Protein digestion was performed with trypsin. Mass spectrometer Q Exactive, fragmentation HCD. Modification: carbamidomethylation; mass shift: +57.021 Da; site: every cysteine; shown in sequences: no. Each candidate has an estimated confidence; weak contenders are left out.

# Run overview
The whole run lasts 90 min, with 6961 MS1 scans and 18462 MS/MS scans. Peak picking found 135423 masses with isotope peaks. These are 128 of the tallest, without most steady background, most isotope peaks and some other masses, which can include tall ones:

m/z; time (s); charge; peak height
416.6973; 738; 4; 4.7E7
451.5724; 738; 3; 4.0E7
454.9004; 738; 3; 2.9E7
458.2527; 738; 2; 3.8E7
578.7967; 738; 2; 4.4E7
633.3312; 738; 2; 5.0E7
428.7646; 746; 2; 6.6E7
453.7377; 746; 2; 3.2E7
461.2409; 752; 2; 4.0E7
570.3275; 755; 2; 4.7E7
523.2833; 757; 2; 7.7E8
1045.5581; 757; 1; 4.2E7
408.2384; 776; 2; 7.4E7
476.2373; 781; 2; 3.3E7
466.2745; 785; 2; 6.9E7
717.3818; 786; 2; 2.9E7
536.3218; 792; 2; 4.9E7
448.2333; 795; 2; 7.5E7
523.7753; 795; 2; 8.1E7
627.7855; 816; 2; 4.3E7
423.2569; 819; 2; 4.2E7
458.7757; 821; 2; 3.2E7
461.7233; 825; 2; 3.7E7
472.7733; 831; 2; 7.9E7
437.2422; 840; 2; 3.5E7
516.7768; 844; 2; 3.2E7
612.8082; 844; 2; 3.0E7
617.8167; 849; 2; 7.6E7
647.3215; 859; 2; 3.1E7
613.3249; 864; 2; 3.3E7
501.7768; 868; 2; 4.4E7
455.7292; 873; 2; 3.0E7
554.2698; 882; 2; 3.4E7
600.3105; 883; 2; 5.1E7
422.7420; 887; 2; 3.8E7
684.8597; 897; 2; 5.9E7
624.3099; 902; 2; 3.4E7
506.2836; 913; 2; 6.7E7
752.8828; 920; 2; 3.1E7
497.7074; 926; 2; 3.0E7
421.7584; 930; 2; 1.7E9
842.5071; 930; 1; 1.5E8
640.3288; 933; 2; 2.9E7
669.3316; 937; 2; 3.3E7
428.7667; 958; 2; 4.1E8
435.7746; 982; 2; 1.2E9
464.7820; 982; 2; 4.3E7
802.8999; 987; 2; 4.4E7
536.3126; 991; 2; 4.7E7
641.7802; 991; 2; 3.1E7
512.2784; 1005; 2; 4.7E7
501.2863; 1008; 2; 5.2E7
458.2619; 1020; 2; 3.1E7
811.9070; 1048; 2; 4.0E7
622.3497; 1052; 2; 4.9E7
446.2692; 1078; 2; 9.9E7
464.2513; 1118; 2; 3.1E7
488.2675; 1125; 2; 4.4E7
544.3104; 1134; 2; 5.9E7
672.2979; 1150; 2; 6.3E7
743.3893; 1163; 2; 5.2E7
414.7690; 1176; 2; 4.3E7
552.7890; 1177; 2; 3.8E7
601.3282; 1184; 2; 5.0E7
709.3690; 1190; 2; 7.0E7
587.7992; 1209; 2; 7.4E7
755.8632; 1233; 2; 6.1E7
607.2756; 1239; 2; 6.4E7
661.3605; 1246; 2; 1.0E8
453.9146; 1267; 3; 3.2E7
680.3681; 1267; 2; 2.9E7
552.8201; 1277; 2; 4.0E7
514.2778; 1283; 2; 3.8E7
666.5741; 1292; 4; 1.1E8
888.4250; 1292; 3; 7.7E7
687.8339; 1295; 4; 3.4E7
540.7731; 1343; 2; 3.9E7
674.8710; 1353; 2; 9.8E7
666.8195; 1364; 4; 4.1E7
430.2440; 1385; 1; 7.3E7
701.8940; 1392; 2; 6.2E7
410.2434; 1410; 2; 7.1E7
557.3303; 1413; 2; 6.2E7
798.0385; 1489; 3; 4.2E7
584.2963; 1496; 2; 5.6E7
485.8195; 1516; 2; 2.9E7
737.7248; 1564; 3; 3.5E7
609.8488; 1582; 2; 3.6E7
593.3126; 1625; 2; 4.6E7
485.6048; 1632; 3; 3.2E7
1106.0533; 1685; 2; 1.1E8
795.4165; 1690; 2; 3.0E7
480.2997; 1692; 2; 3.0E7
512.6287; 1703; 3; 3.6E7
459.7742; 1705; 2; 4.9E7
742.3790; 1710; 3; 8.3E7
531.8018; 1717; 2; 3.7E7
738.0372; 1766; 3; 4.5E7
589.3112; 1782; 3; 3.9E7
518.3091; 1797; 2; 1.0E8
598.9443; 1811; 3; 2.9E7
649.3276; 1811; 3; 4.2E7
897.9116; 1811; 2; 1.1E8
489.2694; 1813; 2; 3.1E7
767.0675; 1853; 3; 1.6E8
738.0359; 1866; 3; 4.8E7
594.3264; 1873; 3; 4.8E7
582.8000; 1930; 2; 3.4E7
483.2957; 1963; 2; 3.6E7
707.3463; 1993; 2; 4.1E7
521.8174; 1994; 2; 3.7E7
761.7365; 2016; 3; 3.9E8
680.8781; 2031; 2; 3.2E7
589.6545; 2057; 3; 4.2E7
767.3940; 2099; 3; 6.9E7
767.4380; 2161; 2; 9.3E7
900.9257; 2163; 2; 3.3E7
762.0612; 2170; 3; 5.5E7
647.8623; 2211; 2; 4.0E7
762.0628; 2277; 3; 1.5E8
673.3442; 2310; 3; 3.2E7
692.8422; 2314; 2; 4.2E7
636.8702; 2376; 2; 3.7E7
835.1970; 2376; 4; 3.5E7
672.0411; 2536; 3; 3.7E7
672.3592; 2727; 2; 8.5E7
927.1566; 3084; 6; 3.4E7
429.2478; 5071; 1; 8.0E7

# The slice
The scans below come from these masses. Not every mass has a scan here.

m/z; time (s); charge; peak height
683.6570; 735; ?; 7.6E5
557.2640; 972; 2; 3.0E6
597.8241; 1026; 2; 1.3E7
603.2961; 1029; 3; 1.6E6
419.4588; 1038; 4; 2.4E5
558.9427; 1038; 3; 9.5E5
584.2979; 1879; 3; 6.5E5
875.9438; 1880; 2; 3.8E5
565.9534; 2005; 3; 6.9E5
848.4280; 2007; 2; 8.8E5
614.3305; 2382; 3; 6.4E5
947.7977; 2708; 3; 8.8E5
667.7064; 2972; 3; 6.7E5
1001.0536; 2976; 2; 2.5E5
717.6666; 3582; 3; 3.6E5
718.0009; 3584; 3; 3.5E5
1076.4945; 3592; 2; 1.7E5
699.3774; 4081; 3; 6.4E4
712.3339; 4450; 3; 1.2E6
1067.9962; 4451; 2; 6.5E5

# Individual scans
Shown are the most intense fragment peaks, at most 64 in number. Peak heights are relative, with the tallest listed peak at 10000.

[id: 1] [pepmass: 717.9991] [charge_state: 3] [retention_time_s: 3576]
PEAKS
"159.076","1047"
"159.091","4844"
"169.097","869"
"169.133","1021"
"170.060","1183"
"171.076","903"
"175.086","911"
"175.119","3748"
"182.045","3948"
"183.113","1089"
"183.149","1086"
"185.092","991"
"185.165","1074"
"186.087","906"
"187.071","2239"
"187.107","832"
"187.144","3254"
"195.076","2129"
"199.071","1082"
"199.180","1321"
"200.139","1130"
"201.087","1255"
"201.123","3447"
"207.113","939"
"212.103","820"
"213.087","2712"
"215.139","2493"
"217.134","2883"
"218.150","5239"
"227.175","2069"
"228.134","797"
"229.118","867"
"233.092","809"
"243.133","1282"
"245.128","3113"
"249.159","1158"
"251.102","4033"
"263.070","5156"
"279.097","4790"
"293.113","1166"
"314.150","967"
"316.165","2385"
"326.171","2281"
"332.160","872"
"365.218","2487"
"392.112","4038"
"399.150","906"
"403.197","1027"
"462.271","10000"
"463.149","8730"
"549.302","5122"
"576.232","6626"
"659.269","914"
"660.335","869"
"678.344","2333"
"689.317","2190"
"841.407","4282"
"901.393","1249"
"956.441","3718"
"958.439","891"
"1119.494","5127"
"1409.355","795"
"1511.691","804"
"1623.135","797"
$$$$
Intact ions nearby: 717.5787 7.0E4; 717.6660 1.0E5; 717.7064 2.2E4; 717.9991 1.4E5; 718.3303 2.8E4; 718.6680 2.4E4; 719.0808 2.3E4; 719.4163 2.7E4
Peptide: DM(ox)EAILETIYDYESPFAK as its M+1 isotope (prob. 99%)
Peak identities:
183.113  y3 2+
185.092  internal SP
187.144  internal TI-CO
199.071  b2-CH4SO
199.180  internal IL-CO
200.139  y2-H2O
201.087  internal EA
201.123  y2-NH3
215.139  internal TI
217.134  internal PF-CO
218.150  y2
227.175  internal IL
243.133  internal LE
245.128  internal PF
251.102  internal YD-CO
263.070  b2
279.097  internal YD
293.113  internal YE
314.150  internal SPF-H2O
316.165  internal PFA
332.160  internal SPF
365.218  y3
392.112  b3
399.150  b4-CH4SO
403.197  internal SPFA
462.271  y4
463.149  b4
549.302  y5
576.232  b5
660.335  y6-H2O
678.344  y6
689.317  b6
841.407  y7
901.393  b8-H2O
956.441  y8
1119.494  y9

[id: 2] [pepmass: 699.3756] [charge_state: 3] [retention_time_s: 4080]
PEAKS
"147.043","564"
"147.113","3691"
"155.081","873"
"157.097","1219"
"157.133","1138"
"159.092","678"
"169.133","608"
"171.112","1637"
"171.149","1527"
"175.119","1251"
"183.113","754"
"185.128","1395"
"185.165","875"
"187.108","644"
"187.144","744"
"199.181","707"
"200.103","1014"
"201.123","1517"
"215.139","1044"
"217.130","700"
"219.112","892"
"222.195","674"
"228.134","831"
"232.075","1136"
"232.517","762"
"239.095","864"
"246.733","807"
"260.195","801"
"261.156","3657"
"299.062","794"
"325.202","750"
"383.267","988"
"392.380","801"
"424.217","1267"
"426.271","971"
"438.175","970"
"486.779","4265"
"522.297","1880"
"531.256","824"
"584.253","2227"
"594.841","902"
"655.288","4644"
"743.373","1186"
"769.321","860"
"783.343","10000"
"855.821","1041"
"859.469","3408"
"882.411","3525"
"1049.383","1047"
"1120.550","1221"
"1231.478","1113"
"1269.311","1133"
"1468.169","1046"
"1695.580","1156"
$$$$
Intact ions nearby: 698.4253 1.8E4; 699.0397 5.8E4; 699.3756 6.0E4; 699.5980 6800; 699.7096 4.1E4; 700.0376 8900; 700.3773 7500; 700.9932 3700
Peptide: VAGNSFIGILAAVVGAACYNK as its M+1 isotope (prob. 99%)
Peak identities:
147.113  y1
157.097  internal VG
157.133  internal LA-CO
171.112  b2
185.128  internal LA
200.103  internal GAA
228.134  b3
232.075  internal AC
261.156  y2
424.217  y3
584.253  y4
655.288  y5
783.343  y7
859.469  b9
882.411  y8

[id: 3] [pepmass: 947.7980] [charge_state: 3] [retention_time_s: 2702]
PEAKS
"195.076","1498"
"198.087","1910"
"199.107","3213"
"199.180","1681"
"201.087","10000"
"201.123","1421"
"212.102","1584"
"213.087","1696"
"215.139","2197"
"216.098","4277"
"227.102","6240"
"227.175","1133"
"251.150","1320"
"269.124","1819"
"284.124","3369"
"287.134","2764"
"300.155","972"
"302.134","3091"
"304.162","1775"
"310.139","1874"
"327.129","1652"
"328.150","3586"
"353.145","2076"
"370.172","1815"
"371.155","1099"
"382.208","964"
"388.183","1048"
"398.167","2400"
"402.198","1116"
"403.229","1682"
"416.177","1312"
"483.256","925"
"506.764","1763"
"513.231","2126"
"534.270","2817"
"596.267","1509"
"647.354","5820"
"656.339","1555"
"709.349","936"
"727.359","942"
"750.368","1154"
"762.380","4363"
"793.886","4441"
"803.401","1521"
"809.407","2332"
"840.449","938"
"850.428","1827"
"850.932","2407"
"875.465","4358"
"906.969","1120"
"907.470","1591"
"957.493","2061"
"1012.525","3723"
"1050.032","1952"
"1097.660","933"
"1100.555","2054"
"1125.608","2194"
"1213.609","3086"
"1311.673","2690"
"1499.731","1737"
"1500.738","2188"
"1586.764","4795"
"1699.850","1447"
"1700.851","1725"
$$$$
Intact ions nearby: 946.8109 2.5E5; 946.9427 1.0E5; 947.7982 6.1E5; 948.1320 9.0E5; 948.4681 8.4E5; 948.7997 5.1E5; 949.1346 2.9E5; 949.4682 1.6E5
Peptide: AETNPETGQTLISGMGELHLDIMVER (prob. 99%)
Peak identities:
198.087  internal TN-H2O
199.107  internal PE-CO
199.180  internal LI-CO
201.087  b2
201.123  internal IS
212.102  internal NP
215.139  internal TL
216.098  internal TN
227.102  internal PE
227.175  internal LI
251.150  internal LH
284.124  b3-H2O
287.134  y2-NH3
300.155  internal GEL
302.134  b3
304.162  y2
310.139  internal PET-H2O
328.150  internal PET
388.183  a4
398.167  b4-H2O
403.229  y3
416.177  b4
506.764  y8 2+
513.231  b5
534.270  y4
647.354  y5
656.339  y11 2+
750.368  y13 2+
762.380  y6
793.886  y14 2+
850.428  y15 2+
850.932  y15 2+ M+1
875.465  y7
906.969  y16 2+
907.470  y16 2+ M+1
957.493  y17 2+
1012.525  y8
1050.032  y19 2+
1100.555  y20 2+
1125.608  y9
1213.609  y22 2+
1311.673  y11
1499.731  y13
1500.738  y13 M+1
1586.764  y14
1699.850  y15
1700.851  y15 M+1

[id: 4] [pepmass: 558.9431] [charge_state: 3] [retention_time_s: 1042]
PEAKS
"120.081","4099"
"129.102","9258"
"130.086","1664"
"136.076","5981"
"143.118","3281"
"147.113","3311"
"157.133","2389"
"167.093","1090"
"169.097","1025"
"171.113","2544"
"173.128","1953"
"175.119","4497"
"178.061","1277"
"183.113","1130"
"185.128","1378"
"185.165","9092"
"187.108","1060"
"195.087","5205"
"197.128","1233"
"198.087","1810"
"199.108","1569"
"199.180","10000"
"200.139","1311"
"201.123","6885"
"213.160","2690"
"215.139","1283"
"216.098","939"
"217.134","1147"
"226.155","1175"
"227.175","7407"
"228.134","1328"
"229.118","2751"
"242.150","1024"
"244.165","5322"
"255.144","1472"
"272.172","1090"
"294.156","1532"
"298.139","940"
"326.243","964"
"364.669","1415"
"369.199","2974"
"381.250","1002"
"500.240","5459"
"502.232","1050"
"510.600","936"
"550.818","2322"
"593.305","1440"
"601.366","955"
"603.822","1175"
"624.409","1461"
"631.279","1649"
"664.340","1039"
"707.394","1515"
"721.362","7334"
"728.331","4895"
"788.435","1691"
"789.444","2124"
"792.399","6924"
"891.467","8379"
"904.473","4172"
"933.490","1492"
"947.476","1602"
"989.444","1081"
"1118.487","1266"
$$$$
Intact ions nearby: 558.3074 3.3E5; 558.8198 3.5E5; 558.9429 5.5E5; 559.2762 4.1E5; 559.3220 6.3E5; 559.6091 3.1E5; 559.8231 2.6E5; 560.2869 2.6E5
Peptide: VESLKEFNPMMGHR (prob. 99%)
Peak identities:
120.081  immonium F
175.119  y1
201.123  a2
229.118  b2
298.139  b3-H2O
364.669  y6 2+
369.199  y3
500.240  y4
631.279  y5
728.331  y6
947.476  b8
989.444  y8
1118.487  y9

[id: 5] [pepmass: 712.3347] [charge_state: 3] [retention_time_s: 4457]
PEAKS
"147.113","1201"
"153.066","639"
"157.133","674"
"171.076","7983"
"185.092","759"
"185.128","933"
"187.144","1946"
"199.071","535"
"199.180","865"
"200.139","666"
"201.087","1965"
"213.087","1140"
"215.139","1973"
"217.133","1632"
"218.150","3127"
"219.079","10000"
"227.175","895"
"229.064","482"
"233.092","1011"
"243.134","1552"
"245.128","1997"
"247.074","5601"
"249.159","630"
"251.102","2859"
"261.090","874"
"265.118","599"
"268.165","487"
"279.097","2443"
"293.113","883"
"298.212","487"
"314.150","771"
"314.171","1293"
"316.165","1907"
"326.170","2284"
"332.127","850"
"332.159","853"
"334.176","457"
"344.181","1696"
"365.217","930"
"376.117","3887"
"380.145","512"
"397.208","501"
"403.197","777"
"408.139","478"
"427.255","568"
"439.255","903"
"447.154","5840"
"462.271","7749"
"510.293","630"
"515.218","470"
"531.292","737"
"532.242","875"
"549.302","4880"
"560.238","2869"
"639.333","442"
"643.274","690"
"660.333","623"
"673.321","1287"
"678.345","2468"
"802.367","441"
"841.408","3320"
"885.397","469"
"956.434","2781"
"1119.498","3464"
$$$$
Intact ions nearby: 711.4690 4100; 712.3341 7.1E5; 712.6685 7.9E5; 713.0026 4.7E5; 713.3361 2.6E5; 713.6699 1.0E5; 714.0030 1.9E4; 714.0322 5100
Peptide: DMEAILETIYDYESPFAK (prob. 99%)
Peak identities:
147.113  y1
157.133  internal AI-CO
185.092  internal SP
185.128  internal AI
187.144  internal TI-CO
199.180  internal IL-CO
200.139  y2-H2O
201.087  internal EA
215.139  internal TI
217.133  internal PF-CO
218.150  y2
219.079  a2
227.175  internal IL
229.064  b2-H2O
243.134  internal LE
245.128  internal PF
247.074  b2
251.102  internal YD-CO
261.090  internal ME
265.118  internal YE-CO
279.097  internal YD
293.113  internal YE
298.212  internal AIL
314.150  internal SPF-H2O
314.171  internal EAI
316.165  internal PFA
326.170  internal LET-H2O
332.127  internal MEA
332.159  internal SPF
344.181  internal LET
365.217  y3
376.117  b3
380.145  internal YES
403.197  internal SPFA
408.139  internal DYE
427.255  internal EAIL
447.154  b4
462.271  y4
531.292  y5-H2O
532.242  a5
549.302  y5
560.238  b5
660.333  y6-H2O
673.321  b6
678.345  y6
802.367  b7
841.408  y7
885.397  b8-H2O
956.434  y8
1119.498  y9

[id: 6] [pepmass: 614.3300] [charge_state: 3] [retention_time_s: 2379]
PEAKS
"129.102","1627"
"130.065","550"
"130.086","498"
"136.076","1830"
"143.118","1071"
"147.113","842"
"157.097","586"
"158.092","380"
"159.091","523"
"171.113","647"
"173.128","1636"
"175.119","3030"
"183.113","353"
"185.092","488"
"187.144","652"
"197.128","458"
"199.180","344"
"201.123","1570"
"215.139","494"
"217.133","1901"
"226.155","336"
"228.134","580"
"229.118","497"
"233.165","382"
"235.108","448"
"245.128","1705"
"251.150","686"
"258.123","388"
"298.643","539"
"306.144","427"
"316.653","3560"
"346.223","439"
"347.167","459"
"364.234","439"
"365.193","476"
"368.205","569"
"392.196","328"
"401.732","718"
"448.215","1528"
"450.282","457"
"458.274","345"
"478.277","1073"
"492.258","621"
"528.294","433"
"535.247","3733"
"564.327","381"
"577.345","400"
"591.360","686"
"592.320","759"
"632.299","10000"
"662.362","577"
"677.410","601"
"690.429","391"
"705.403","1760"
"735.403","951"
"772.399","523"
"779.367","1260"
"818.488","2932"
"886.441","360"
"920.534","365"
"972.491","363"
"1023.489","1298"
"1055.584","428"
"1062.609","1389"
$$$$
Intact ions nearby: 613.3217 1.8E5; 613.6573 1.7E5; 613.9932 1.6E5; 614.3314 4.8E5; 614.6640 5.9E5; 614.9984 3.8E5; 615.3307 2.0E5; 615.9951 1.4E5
Peptide: GAVGGIHLLPFFPSTGDR (prob. 99%)
Peak identities:
129.102  internal VG-CO
143.118  internal AV-CO
157.097  internal VG
158.092  y1-NH3
171.113  internal AV
175.119  y1
185.092  internal PS
217.133  internal PF-CO
228.134  b3
245.128  internal PF
251.150  internal IH
316.653  y6 2+
347.167  y3
364.234  internal IHL
365.193  internal GGIH
392.196  internal PFF
448.215  y4
458.274  b10 2+
535.247  y5
564.327  a7
592.320  b7
632.299  y6
677.410  a8
705.403  b8
779.367  y7
818.488  b9
1023.489  y9
1062.609  b11

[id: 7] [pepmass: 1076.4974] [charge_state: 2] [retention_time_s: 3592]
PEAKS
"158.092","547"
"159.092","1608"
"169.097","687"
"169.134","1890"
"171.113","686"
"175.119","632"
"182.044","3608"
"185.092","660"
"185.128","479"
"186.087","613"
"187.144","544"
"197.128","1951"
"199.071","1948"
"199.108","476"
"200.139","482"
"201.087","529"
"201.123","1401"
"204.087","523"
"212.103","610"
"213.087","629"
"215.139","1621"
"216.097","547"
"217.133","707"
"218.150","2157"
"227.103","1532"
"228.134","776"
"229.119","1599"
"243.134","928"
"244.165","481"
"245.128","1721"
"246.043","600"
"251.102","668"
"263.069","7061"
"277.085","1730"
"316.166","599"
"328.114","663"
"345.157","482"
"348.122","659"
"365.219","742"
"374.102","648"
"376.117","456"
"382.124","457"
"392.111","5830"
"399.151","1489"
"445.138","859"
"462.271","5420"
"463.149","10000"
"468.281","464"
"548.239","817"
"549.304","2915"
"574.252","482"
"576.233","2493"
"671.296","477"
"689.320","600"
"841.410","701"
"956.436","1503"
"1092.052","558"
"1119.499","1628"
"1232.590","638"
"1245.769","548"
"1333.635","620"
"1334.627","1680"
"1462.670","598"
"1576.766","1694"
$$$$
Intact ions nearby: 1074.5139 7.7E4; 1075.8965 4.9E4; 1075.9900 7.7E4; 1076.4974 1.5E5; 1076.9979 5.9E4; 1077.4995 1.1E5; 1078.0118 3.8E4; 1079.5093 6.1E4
Peptide: DM(ox)EAILETIYDYESPFAK as its M+1 isotope (prob. 99%)
Peak identities:
185.092  internal SP
185.128  internal AI
187.144  internal TI-CO
197.128  internal TI-H2O
199.071  b2-CH4SO
200.139  y2-H2O
201.087  internal EA
201.123  y2-NH3
215.139  internal TI
217.133  internal PF-CO
218.150  y2
243.134  internal LE
245.128  internal PF
263.069  b2
277.085  internal M(ox)E
316.166  internal PFA
328.114  b3-CH4SO
348.122  internal M(ox)EA
365.219  y3
374.102  b3-H2O
392.111  b3
399.151  b4-CH4SO
445.138  b4-H2O
462.271  y4
463.149  b4
548.239  a5
549.304  y5
576.233  b5
689.320  b6
841.410  y7
956.436  y8
1119.499  y9
1232.590  y10
1333.635  y11
1334.627  y11 M+1
1462.670  y12

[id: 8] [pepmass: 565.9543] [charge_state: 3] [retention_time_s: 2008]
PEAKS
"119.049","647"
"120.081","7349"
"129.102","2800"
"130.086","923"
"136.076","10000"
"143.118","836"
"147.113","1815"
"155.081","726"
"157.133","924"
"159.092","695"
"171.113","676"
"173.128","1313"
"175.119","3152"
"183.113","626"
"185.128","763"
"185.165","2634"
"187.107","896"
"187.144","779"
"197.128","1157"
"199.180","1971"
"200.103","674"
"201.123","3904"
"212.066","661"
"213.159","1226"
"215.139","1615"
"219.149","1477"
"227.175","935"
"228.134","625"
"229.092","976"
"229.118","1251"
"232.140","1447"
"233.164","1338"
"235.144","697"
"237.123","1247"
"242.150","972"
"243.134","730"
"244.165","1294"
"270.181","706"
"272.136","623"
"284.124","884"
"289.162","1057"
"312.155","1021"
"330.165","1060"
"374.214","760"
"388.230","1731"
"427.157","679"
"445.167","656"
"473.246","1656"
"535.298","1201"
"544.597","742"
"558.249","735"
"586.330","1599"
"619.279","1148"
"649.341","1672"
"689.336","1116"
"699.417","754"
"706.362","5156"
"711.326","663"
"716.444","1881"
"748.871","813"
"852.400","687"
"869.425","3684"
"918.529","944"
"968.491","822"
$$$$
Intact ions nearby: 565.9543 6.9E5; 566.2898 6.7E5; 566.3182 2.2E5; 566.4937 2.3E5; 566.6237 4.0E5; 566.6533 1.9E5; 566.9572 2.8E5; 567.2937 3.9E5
Peptide: NNSELVAVYGNFVNR (prob. 99%)
Peak identities:
120.081  immonium F
136.076  immonium Y
143.118  internal VA-CO
171.113  internal VA
175.119  y1
185.165  internal LV-CO
212.066  b2-NH3
213.159  internal LV
215.139  internal EL-CO
229.092  b2
243.134  internal EL
270.181  internal VAV
272.136  y2-NH3
289.162  y2
312.155  internal SEL-H2O
330.165  internal SEL
388.230  y3
427.157  b4-H2O
445.167  b4
535.298  y4
558.249  b5
649.341  y5
689.336  y6-NH3
706.362  y6
711.326  b7-NH3
852.400  y7-NH3
869.425  y7
968.491  y8

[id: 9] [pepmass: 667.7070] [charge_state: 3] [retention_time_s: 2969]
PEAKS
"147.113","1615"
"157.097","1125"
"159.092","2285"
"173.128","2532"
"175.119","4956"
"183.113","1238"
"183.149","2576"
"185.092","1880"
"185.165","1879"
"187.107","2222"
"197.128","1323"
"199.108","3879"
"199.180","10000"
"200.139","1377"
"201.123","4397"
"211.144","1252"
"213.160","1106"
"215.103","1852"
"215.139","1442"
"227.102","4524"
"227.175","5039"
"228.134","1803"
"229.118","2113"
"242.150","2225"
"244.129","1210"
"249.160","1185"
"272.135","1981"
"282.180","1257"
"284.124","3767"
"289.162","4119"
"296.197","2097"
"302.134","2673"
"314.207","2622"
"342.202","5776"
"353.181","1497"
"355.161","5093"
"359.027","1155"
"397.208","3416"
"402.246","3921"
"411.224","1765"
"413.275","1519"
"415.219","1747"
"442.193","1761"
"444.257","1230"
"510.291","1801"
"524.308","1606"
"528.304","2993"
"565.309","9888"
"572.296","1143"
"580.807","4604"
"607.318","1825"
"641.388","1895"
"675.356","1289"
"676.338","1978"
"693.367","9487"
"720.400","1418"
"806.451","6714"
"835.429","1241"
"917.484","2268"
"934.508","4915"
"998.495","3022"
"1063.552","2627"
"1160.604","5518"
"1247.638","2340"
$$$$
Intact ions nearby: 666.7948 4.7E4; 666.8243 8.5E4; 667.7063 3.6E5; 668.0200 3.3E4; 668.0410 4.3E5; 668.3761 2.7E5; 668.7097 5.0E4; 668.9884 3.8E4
Peptide: LIDVSLLSPEQLQYLNR (prob. 99%)
Peak identities:
157.097  internal SP-CO
173.128  internal SL-CO
175.119  y1
183.113  internal SL-H2O
185.092  internal SP
187.107  internal VS
199.108  internal PE-CO
199.180  a2
200.139  internal LN-CO
201.123  internal SL
215.103  internal DV
227.102  internal PE
227.175  b2
228.134  internal LN
229.118  internal ID
242.150  internal QL
272.135  y2-NH3
284.124  internal DVS-H2O
289.162  y2
302.134  internal DVS
314.207  a3
342.202  b3
355.161  internal PEQ
402.246  y3
413.275  internal VSLL
415.219  internal IDVS
442.193  internal SPEQ
510.291  b5-H2O
528.304  b5
565.309  y4
572.296  y9-NH3 2+
580.807  y9 2+
641.388  b6
676.338  y5-NH3
693.367  y5
806.451  y6
917.484  y7-NH3
934.508  y7
1063.552  y8
1160.604  y9
1247.638  y10

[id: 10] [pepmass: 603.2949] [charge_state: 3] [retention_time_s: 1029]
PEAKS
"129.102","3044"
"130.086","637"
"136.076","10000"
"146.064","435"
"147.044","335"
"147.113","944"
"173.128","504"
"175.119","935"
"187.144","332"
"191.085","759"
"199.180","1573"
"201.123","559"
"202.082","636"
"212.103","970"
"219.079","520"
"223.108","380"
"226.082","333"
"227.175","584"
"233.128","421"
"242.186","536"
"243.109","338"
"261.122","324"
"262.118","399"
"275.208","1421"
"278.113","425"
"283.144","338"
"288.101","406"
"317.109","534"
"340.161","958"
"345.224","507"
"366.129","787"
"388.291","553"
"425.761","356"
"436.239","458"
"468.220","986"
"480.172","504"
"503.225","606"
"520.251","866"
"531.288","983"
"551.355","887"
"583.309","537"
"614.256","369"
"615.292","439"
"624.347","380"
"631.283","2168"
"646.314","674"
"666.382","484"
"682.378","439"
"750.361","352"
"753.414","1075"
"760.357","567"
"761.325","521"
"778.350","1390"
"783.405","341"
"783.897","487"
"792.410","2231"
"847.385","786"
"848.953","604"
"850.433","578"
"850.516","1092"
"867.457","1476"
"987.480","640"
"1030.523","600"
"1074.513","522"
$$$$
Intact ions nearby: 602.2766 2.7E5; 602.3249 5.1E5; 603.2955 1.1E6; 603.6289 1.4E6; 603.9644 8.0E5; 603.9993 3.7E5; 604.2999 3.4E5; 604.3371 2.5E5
Peptide: YPNQQFYNSDYLKK (prob. 99%)
Peak identities:
129.102  y1-H2O
130.086  y1-NH3
136.076  immonium Y
147.113  y1
202.082  internal NS
212.103  internal PN
233.128  a2
242.186  internal LK
243.109  internal NQ
261.122  b2
275.208  y2
278.113  internal YN
317.109  internal NSD
340.161  internal PNQ
366.129  internal SDY
388.291  y3
468.220  internal PNQQ
480.172  internal YNSD
503.225  b4
551.355  y4
614.256  b5-NH3
615.292  internal PNQQF
631.283  b5
666.382  y5
750.361  a6
753.414  y6
761.325  b6-NH3
778.350  b6
850.433  y7-NH3
867.457  y7
1030.523  y8

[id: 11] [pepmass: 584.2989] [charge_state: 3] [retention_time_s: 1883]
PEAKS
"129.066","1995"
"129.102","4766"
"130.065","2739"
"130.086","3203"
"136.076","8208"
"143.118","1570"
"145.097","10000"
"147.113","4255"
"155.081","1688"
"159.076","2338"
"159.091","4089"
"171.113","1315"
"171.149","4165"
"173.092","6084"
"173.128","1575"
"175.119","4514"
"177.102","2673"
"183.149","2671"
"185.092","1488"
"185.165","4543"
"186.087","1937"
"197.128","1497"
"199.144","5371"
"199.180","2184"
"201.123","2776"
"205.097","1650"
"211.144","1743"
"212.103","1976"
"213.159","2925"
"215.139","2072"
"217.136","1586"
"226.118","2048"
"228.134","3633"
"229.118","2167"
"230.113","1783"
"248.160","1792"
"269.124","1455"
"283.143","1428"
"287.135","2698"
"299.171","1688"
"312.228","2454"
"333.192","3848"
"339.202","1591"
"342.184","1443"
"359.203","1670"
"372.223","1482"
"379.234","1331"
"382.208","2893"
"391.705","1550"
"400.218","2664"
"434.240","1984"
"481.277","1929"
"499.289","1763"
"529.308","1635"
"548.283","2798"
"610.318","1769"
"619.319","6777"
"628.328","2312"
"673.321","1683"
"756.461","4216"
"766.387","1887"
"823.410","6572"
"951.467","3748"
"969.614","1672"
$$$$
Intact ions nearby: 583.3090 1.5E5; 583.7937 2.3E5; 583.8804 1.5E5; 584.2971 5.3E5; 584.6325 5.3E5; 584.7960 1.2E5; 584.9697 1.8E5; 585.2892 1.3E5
Peptide: TAGGLVEATGAGFANTWK (prob. 99%)
Peak identities:
129.066  internal AG
129.102  y1-H2O
130.086  y1-NH3
143.118  internal GL-CO
145.097  a2
147.113  y1
155.081  b2-H2O
159.076  internal TG
159.091  immonium W
171.113  internal GL
173.092  b2
177.102  internal GF-CO
185.165  internal LV-CO
186.087  internal AN
201.123  internal VE-CO
205.097  internal GF
212.103  b3-H2O
213.159  internal LV
228.134  internal GGL
229.118  internal VE
230.113  b3
269.124  b4-H2O
287.135  b4
299.171  internal AGGL
333.192  y2
372.223  a5
382.208  b5-H2O
400.218  b5
434.240  y3
481.277  b6-H2O
499.289  b6
548.283  y4
610.318  b7-H2O
619.319  y5
628.328  b7
766.387  y6
823.410  y7
951.467  y9

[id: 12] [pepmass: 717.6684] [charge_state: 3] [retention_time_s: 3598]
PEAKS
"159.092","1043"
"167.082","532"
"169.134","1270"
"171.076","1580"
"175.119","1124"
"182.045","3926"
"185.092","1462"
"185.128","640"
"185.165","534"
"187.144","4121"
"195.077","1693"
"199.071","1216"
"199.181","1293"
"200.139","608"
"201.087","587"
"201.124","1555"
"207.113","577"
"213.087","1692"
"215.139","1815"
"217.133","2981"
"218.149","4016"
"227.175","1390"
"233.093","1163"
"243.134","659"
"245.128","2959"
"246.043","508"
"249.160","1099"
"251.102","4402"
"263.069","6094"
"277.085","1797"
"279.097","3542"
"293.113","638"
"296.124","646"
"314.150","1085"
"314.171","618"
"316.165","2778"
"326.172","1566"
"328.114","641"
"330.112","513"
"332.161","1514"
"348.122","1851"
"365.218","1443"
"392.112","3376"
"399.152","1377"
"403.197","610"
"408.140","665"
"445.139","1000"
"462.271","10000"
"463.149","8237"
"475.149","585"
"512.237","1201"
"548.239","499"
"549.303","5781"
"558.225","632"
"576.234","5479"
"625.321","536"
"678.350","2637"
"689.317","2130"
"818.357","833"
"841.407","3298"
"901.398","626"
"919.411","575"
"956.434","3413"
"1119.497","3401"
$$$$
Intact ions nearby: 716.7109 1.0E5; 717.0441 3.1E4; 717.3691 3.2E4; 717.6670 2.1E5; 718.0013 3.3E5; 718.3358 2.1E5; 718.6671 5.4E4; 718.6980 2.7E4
Relative to scan 5, the neutral mass is about 16.00 Da heavier. Recurring here: that scan's y2, y3, y4, y5, y6, y7, y8 and y9. Moved by the same mass: scan 5's b2 to 263.069, b3 to 392.112, b4 to 463.149, b5 to 576.234, b6 to 689.317.
Peptide: DM(ox)EAILETIYDYESPFAK (prob. 99%)
Peak identities:
167.082  internal SP-H2O
185.092  internal SP
185.128  internal AI
187.144  internal TI-CO
199.071  b2-CH4SO
199.181  internal IL-CO
200.139  y2-H2O
201.087  internal EA
201.124  y2-NH3
215.139  internal TI
217.133  internal PF-CO
218.149  y2
227.175  internal IL
243.134  internal LE
245.128  internal PF
251.102  internal YD-CO
263.069  b2
277.085  internal M(ox)E
279.097  internal YD
293.113  internal YE
314.150  internal SPF-H2O
314.171  internal EAI
316.165  internal PFA
328.114  b3-CH4SO
330.112  internal M(ox)EA-H2O
332.161  internal SPF
348.122  internal M(ox)EA
365.218  y3
392.112  b3
399.152  b4-CH4SO
403.197  internal SPFA
408.140  internal DYE
445.139  b4-H2O
462.271  y4
463.149  b4
512.237  b5-CH4SO
548.239  a5
549.303  y5
558.225  b5-H2O
576.234  b5
625.321  b6-CH4SO
678.350  y6
689.317  b6
818.357  b7
841.407  y7
901.398  b8-H2O
919.411  b8
956.434  y8
1119.497  y9

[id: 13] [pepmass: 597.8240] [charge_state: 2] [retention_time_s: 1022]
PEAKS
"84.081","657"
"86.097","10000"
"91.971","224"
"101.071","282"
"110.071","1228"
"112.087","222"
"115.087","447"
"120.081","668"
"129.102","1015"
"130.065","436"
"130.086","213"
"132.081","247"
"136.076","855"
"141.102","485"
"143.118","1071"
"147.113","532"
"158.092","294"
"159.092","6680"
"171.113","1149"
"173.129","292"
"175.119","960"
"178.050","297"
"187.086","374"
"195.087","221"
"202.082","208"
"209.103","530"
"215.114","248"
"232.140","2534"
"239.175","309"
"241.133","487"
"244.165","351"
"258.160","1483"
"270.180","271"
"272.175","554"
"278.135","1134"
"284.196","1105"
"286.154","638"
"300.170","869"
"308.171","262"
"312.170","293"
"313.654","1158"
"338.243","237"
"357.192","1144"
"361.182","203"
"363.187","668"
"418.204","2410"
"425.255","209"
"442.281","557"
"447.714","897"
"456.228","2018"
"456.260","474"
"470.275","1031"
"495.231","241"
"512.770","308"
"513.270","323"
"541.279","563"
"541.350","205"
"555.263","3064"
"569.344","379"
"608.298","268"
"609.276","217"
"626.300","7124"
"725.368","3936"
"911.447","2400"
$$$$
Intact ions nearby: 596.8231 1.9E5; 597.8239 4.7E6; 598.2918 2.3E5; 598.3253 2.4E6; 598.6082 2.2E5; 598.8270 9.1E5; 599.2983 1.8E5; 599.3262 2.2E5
Peptide: LGIWVAHGEGR (prob. 99%)
Peak identities:
86.097  immonium L/I
110.071  immonium H
112.087  immonium R-NH3
143.118  a2
158.092  y1-NH3
159.092  immonium W
171.113  b2
175.119  y1
195.087  internal HG
209.103  internal AH
215.114  y2-NH3
232.140  y2
258.160  internal WV-CO
272.175  internal IW-CO
278.135  y5 2+
284.196  b3
286.154  internal WV
300.170  internal IW
308.171  internal VAH
313.654  y6 2+
357.192  internal GIW
361.182  y3
363.187  y7 2+
418.204  y4
442.281  a4
447.714  y8-NH3 2+
456.228  y8 2+
456.260  internal GIWV
470.275  b4
512.770  y9 2+
513.270  y9 2+ M+1
541.279  y10 2+
541.350  a5
555.263  y5
569.344  b5
609.276  y6-NH3
626.300  y6
725.368  y7
911.447  y8

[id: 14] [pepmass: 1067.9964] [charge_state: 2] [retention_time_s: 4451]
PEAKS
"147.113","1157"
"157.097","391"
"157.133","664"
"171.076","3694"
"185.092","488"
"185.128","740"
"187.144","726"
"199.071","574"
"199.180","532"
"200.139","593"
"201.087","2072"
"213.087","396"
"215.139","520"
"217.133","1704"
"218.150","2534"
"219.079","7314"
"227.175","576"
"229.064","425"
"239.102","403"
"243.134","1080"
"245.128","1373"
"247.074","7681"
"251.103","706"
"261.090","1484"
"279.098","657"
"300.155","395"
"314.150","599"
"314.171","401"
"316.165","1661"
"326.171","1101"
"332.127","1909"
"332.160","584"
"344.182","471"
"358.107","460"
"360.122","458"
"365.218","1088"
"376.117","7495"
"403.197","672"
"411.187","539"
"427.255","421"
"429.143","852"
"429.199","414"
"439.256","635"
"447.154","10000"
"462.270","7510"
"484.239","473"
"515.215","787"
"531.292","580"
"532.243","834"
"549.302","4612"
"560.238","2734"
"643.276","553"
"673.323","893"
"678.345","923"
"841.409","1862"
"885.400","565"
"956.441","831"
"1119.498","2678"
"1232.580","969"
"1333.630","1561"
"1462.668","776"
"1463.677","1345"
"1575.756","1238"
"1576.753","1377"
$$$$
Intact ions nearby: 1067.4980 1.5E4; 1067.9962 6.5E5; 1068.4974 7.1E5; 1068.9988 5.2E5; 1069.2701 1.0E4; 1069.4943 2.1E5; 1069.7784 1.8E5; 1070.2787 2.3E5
The same neutral mass as scan 5, at another charge and at about the same time. The peaks in common include scan 5's y2, y3, y4, y5, y6, y7, y8 and y9.
Peptide: DMEAILETIYDYESPFAK (prob. 99%)
Peak identities:
147.113  y1
157.097  internal SP-CO
157.133  internal AI-CO
185.092  internal SP
185.128  internal AI
187.144  internal TI-CO
199.180  internal IL-CO
200.139  y2-H2O
201.087  internal EA
215.139  internal TI
217.133  internal PF-CO
218.150  y2
219.079  a2
227.175  internal IL
229.064  b2-H2O
243.134  internal LE
245.128  internal PF
247.074  b2
251.103  internal YD-CO
261.090  internal ME
279.098  internal YD
314.150  internal SPF-H2O
314.171  internal EAI
316.165  internal PFA
326.171  internal LET-H2O
332.127  internal MEA
332.160  internal SPF
344.182  internal LET
358.107  b3-H2O
365.218  y3
376.117  b3
403.197  internal SPFA
427.255  internal EAIL
429.143  b4-H2O
447.154  b4
462.270  y4
531.292  y5-H2O
532.243  a5
549.302  y5
560.238  b5
673.323  b6
678.345  y6
841.409  y7
885.400  b8-H2O
956.441  y8
1119.498  y9
1232.580  y10
1333.630  y11
1462.668  y12
1463.677  y12 M+1
1575.756  y13
1576.753  y13 M+1

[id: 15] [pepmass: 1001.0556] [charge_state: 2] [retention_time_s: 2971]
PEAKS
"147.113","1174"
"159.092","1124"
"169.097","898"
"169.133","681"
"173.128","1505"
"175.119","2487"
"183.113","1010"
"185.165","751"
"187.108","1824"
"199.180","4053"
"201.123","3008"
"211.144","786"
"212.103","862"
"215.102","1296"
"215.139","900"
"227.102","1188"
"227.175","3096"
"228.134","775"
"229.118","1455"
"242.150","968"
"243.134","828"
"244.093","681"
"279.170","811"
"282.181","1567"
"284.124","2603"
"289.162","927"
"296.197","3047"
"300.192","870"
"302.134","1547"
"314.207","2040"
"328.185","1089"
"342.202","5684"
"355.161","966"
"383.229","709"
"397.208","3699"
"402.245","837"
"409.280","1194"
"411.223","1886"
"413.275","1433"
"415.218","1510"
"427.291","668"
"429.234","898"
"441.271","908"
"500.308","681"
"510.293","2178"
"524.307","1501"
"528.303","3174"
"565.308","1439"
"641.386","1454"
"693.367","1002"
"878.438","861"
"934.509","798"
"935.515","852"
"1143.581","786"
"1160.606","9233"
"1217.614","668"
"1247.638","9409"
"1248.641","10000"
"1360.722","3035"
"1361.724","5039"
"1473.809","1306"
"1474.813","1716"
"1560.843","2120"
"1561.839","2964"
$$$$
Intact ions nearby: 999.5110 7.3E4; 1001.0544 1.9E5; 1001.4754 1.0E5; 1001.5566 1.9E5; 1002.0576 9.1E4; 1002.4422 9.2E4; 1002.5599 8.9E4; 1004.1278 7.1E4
Same neutral mass as scan 9, in a different charge state and at about the same time. Shared peaks include scan 9's y1, y2, y3, y4, y5, y7, y9 and y10.
Peptide: LIDVSLLSPEQLQYLNR (prob. 99%)
Peak identities:
169.097  internal VS-H2O
173.128  internal SL-CO
175.119  y1
183.113  internal SL-H2O
187.108  internal VS
199.180  a2
201.123  internal SL
215.102  internal DV
227.102  internal PE
227.175  b2
228.134  internal LN
229.118  internal ID
242.150  internal QL
282.181  internal VSL-H2O
284.124  internal DVS-H2O
289.162  y2
300.192  internal VSL
302.134  internal DVS
314.207  a3
328.185  internal IDV
342.202  b3
355.161  internal PEQ
402.245  y3
413.275  a4
415.218  internal IDVS
441.271  b4
500.308  a5
510.293  b5-H2O
528.303  b5
565.308  y4
641.386  b6
693.367  y5
934.509  y7
935.515  y16-H2O 2+
1143.581  y9-NH3
1160.606  y9
1247.638  y10
1248.641  y10 M+1
1360.722  y11
1361.724  y11 M+1
1473.809  y12
1474.813  y12 M+1
1560.843  y13
1561.839  y13 M+1

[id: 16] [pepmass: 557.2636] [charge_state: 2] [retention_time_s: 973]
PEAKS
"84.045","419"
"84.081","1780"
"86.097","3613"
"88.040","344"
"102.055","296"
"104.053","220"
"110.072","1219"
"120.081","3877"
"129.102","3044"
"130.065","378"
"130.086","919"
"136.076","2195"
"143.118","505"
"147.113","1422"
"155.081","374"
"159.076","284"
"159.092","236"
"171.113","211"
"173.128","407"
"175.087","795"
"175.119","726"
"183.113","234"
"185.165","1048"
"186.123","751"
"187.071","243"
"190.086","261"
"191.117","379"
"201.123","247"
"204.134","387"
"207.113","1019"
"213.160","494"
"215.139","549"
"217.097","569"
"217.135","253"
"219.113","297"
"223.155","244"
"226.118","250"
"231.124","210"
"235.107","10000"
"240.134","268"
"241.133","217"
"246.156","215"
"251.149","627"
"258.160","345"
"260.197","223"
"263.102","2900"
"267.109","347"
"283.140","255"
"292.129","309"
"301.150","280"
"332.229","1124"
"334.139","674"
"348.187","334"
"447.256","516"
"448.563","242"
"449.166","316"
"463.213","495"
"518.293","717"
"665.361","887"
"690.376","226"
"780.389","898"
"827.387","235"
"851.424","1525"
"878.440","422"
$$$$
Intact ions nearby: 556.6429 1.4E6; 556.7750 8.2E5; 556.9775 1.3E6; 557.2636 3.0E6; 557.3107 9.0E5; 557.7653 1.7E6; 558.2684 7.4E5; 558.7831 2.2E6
Peptide: DFADFADGKK (prob. 99%)
Peak identities:
84.081  immonium K-NH3
88.040  a1
120.081  immonium F
129.102  y1-H2O
130.086  y1-NH3
147.113  y1
159.076  internal AD-CO
186.123  internal GK
187.071  internal AD
191.117  internal FA-CO
219.113  internal FA
235.107  a2
263.102  b2
301.150  internal DGK
332.229  y3
334.139  b3
447.256  y4
449.166  b4
518.293  y5
665.361  y6
780.389  y7
851.424  y8

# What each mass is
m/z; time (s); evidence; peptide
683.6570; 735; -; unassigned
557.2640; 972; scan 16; DFADFADGKK
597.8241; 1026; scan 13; LGIWVAHGEGR
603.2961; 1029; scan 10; YPNQQFYNSDYLKK
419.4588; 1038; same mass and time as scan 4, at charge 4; VESLKEFNPMMGHR
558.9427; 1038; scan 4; VESLKEFNPMMGHR
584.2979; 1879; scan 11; TAGGLVEATGAGFANTWK
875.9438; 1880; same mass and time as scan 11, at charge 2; TAGGLVEATGAGFANTWK
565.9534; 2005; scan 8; NNSELVAVYGNFVNR
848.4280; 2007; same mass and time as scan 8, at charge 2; NNSELVAVYGNFVNR
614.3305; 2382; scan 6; GAVGGIHLLPFFPSTGDR
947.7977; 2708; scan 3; AETNPETGQTLISGMGELHLDIMVER
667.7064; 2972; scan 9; LIDVSLLSPEQLQYLNR
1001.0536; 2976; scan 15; LIDVSLLSPEQLQYLNR
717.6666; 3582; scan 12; DM(ox)EAILETIYDYESPFAK
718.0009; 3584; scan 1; DM(ox)EAILETIYDYESPFAK as its M+1 isotope
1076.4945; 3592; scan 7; DM(ox)EAILETIYDYESPFAK as its M+1 isotope
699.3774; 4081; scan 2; VAGNSFIGILAAVVGAACYNK as its M+1 isotope
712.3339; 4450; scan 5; DMEAILETIYDYESPFAK
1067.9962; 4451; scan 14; DMEAILETIYDYESPFAK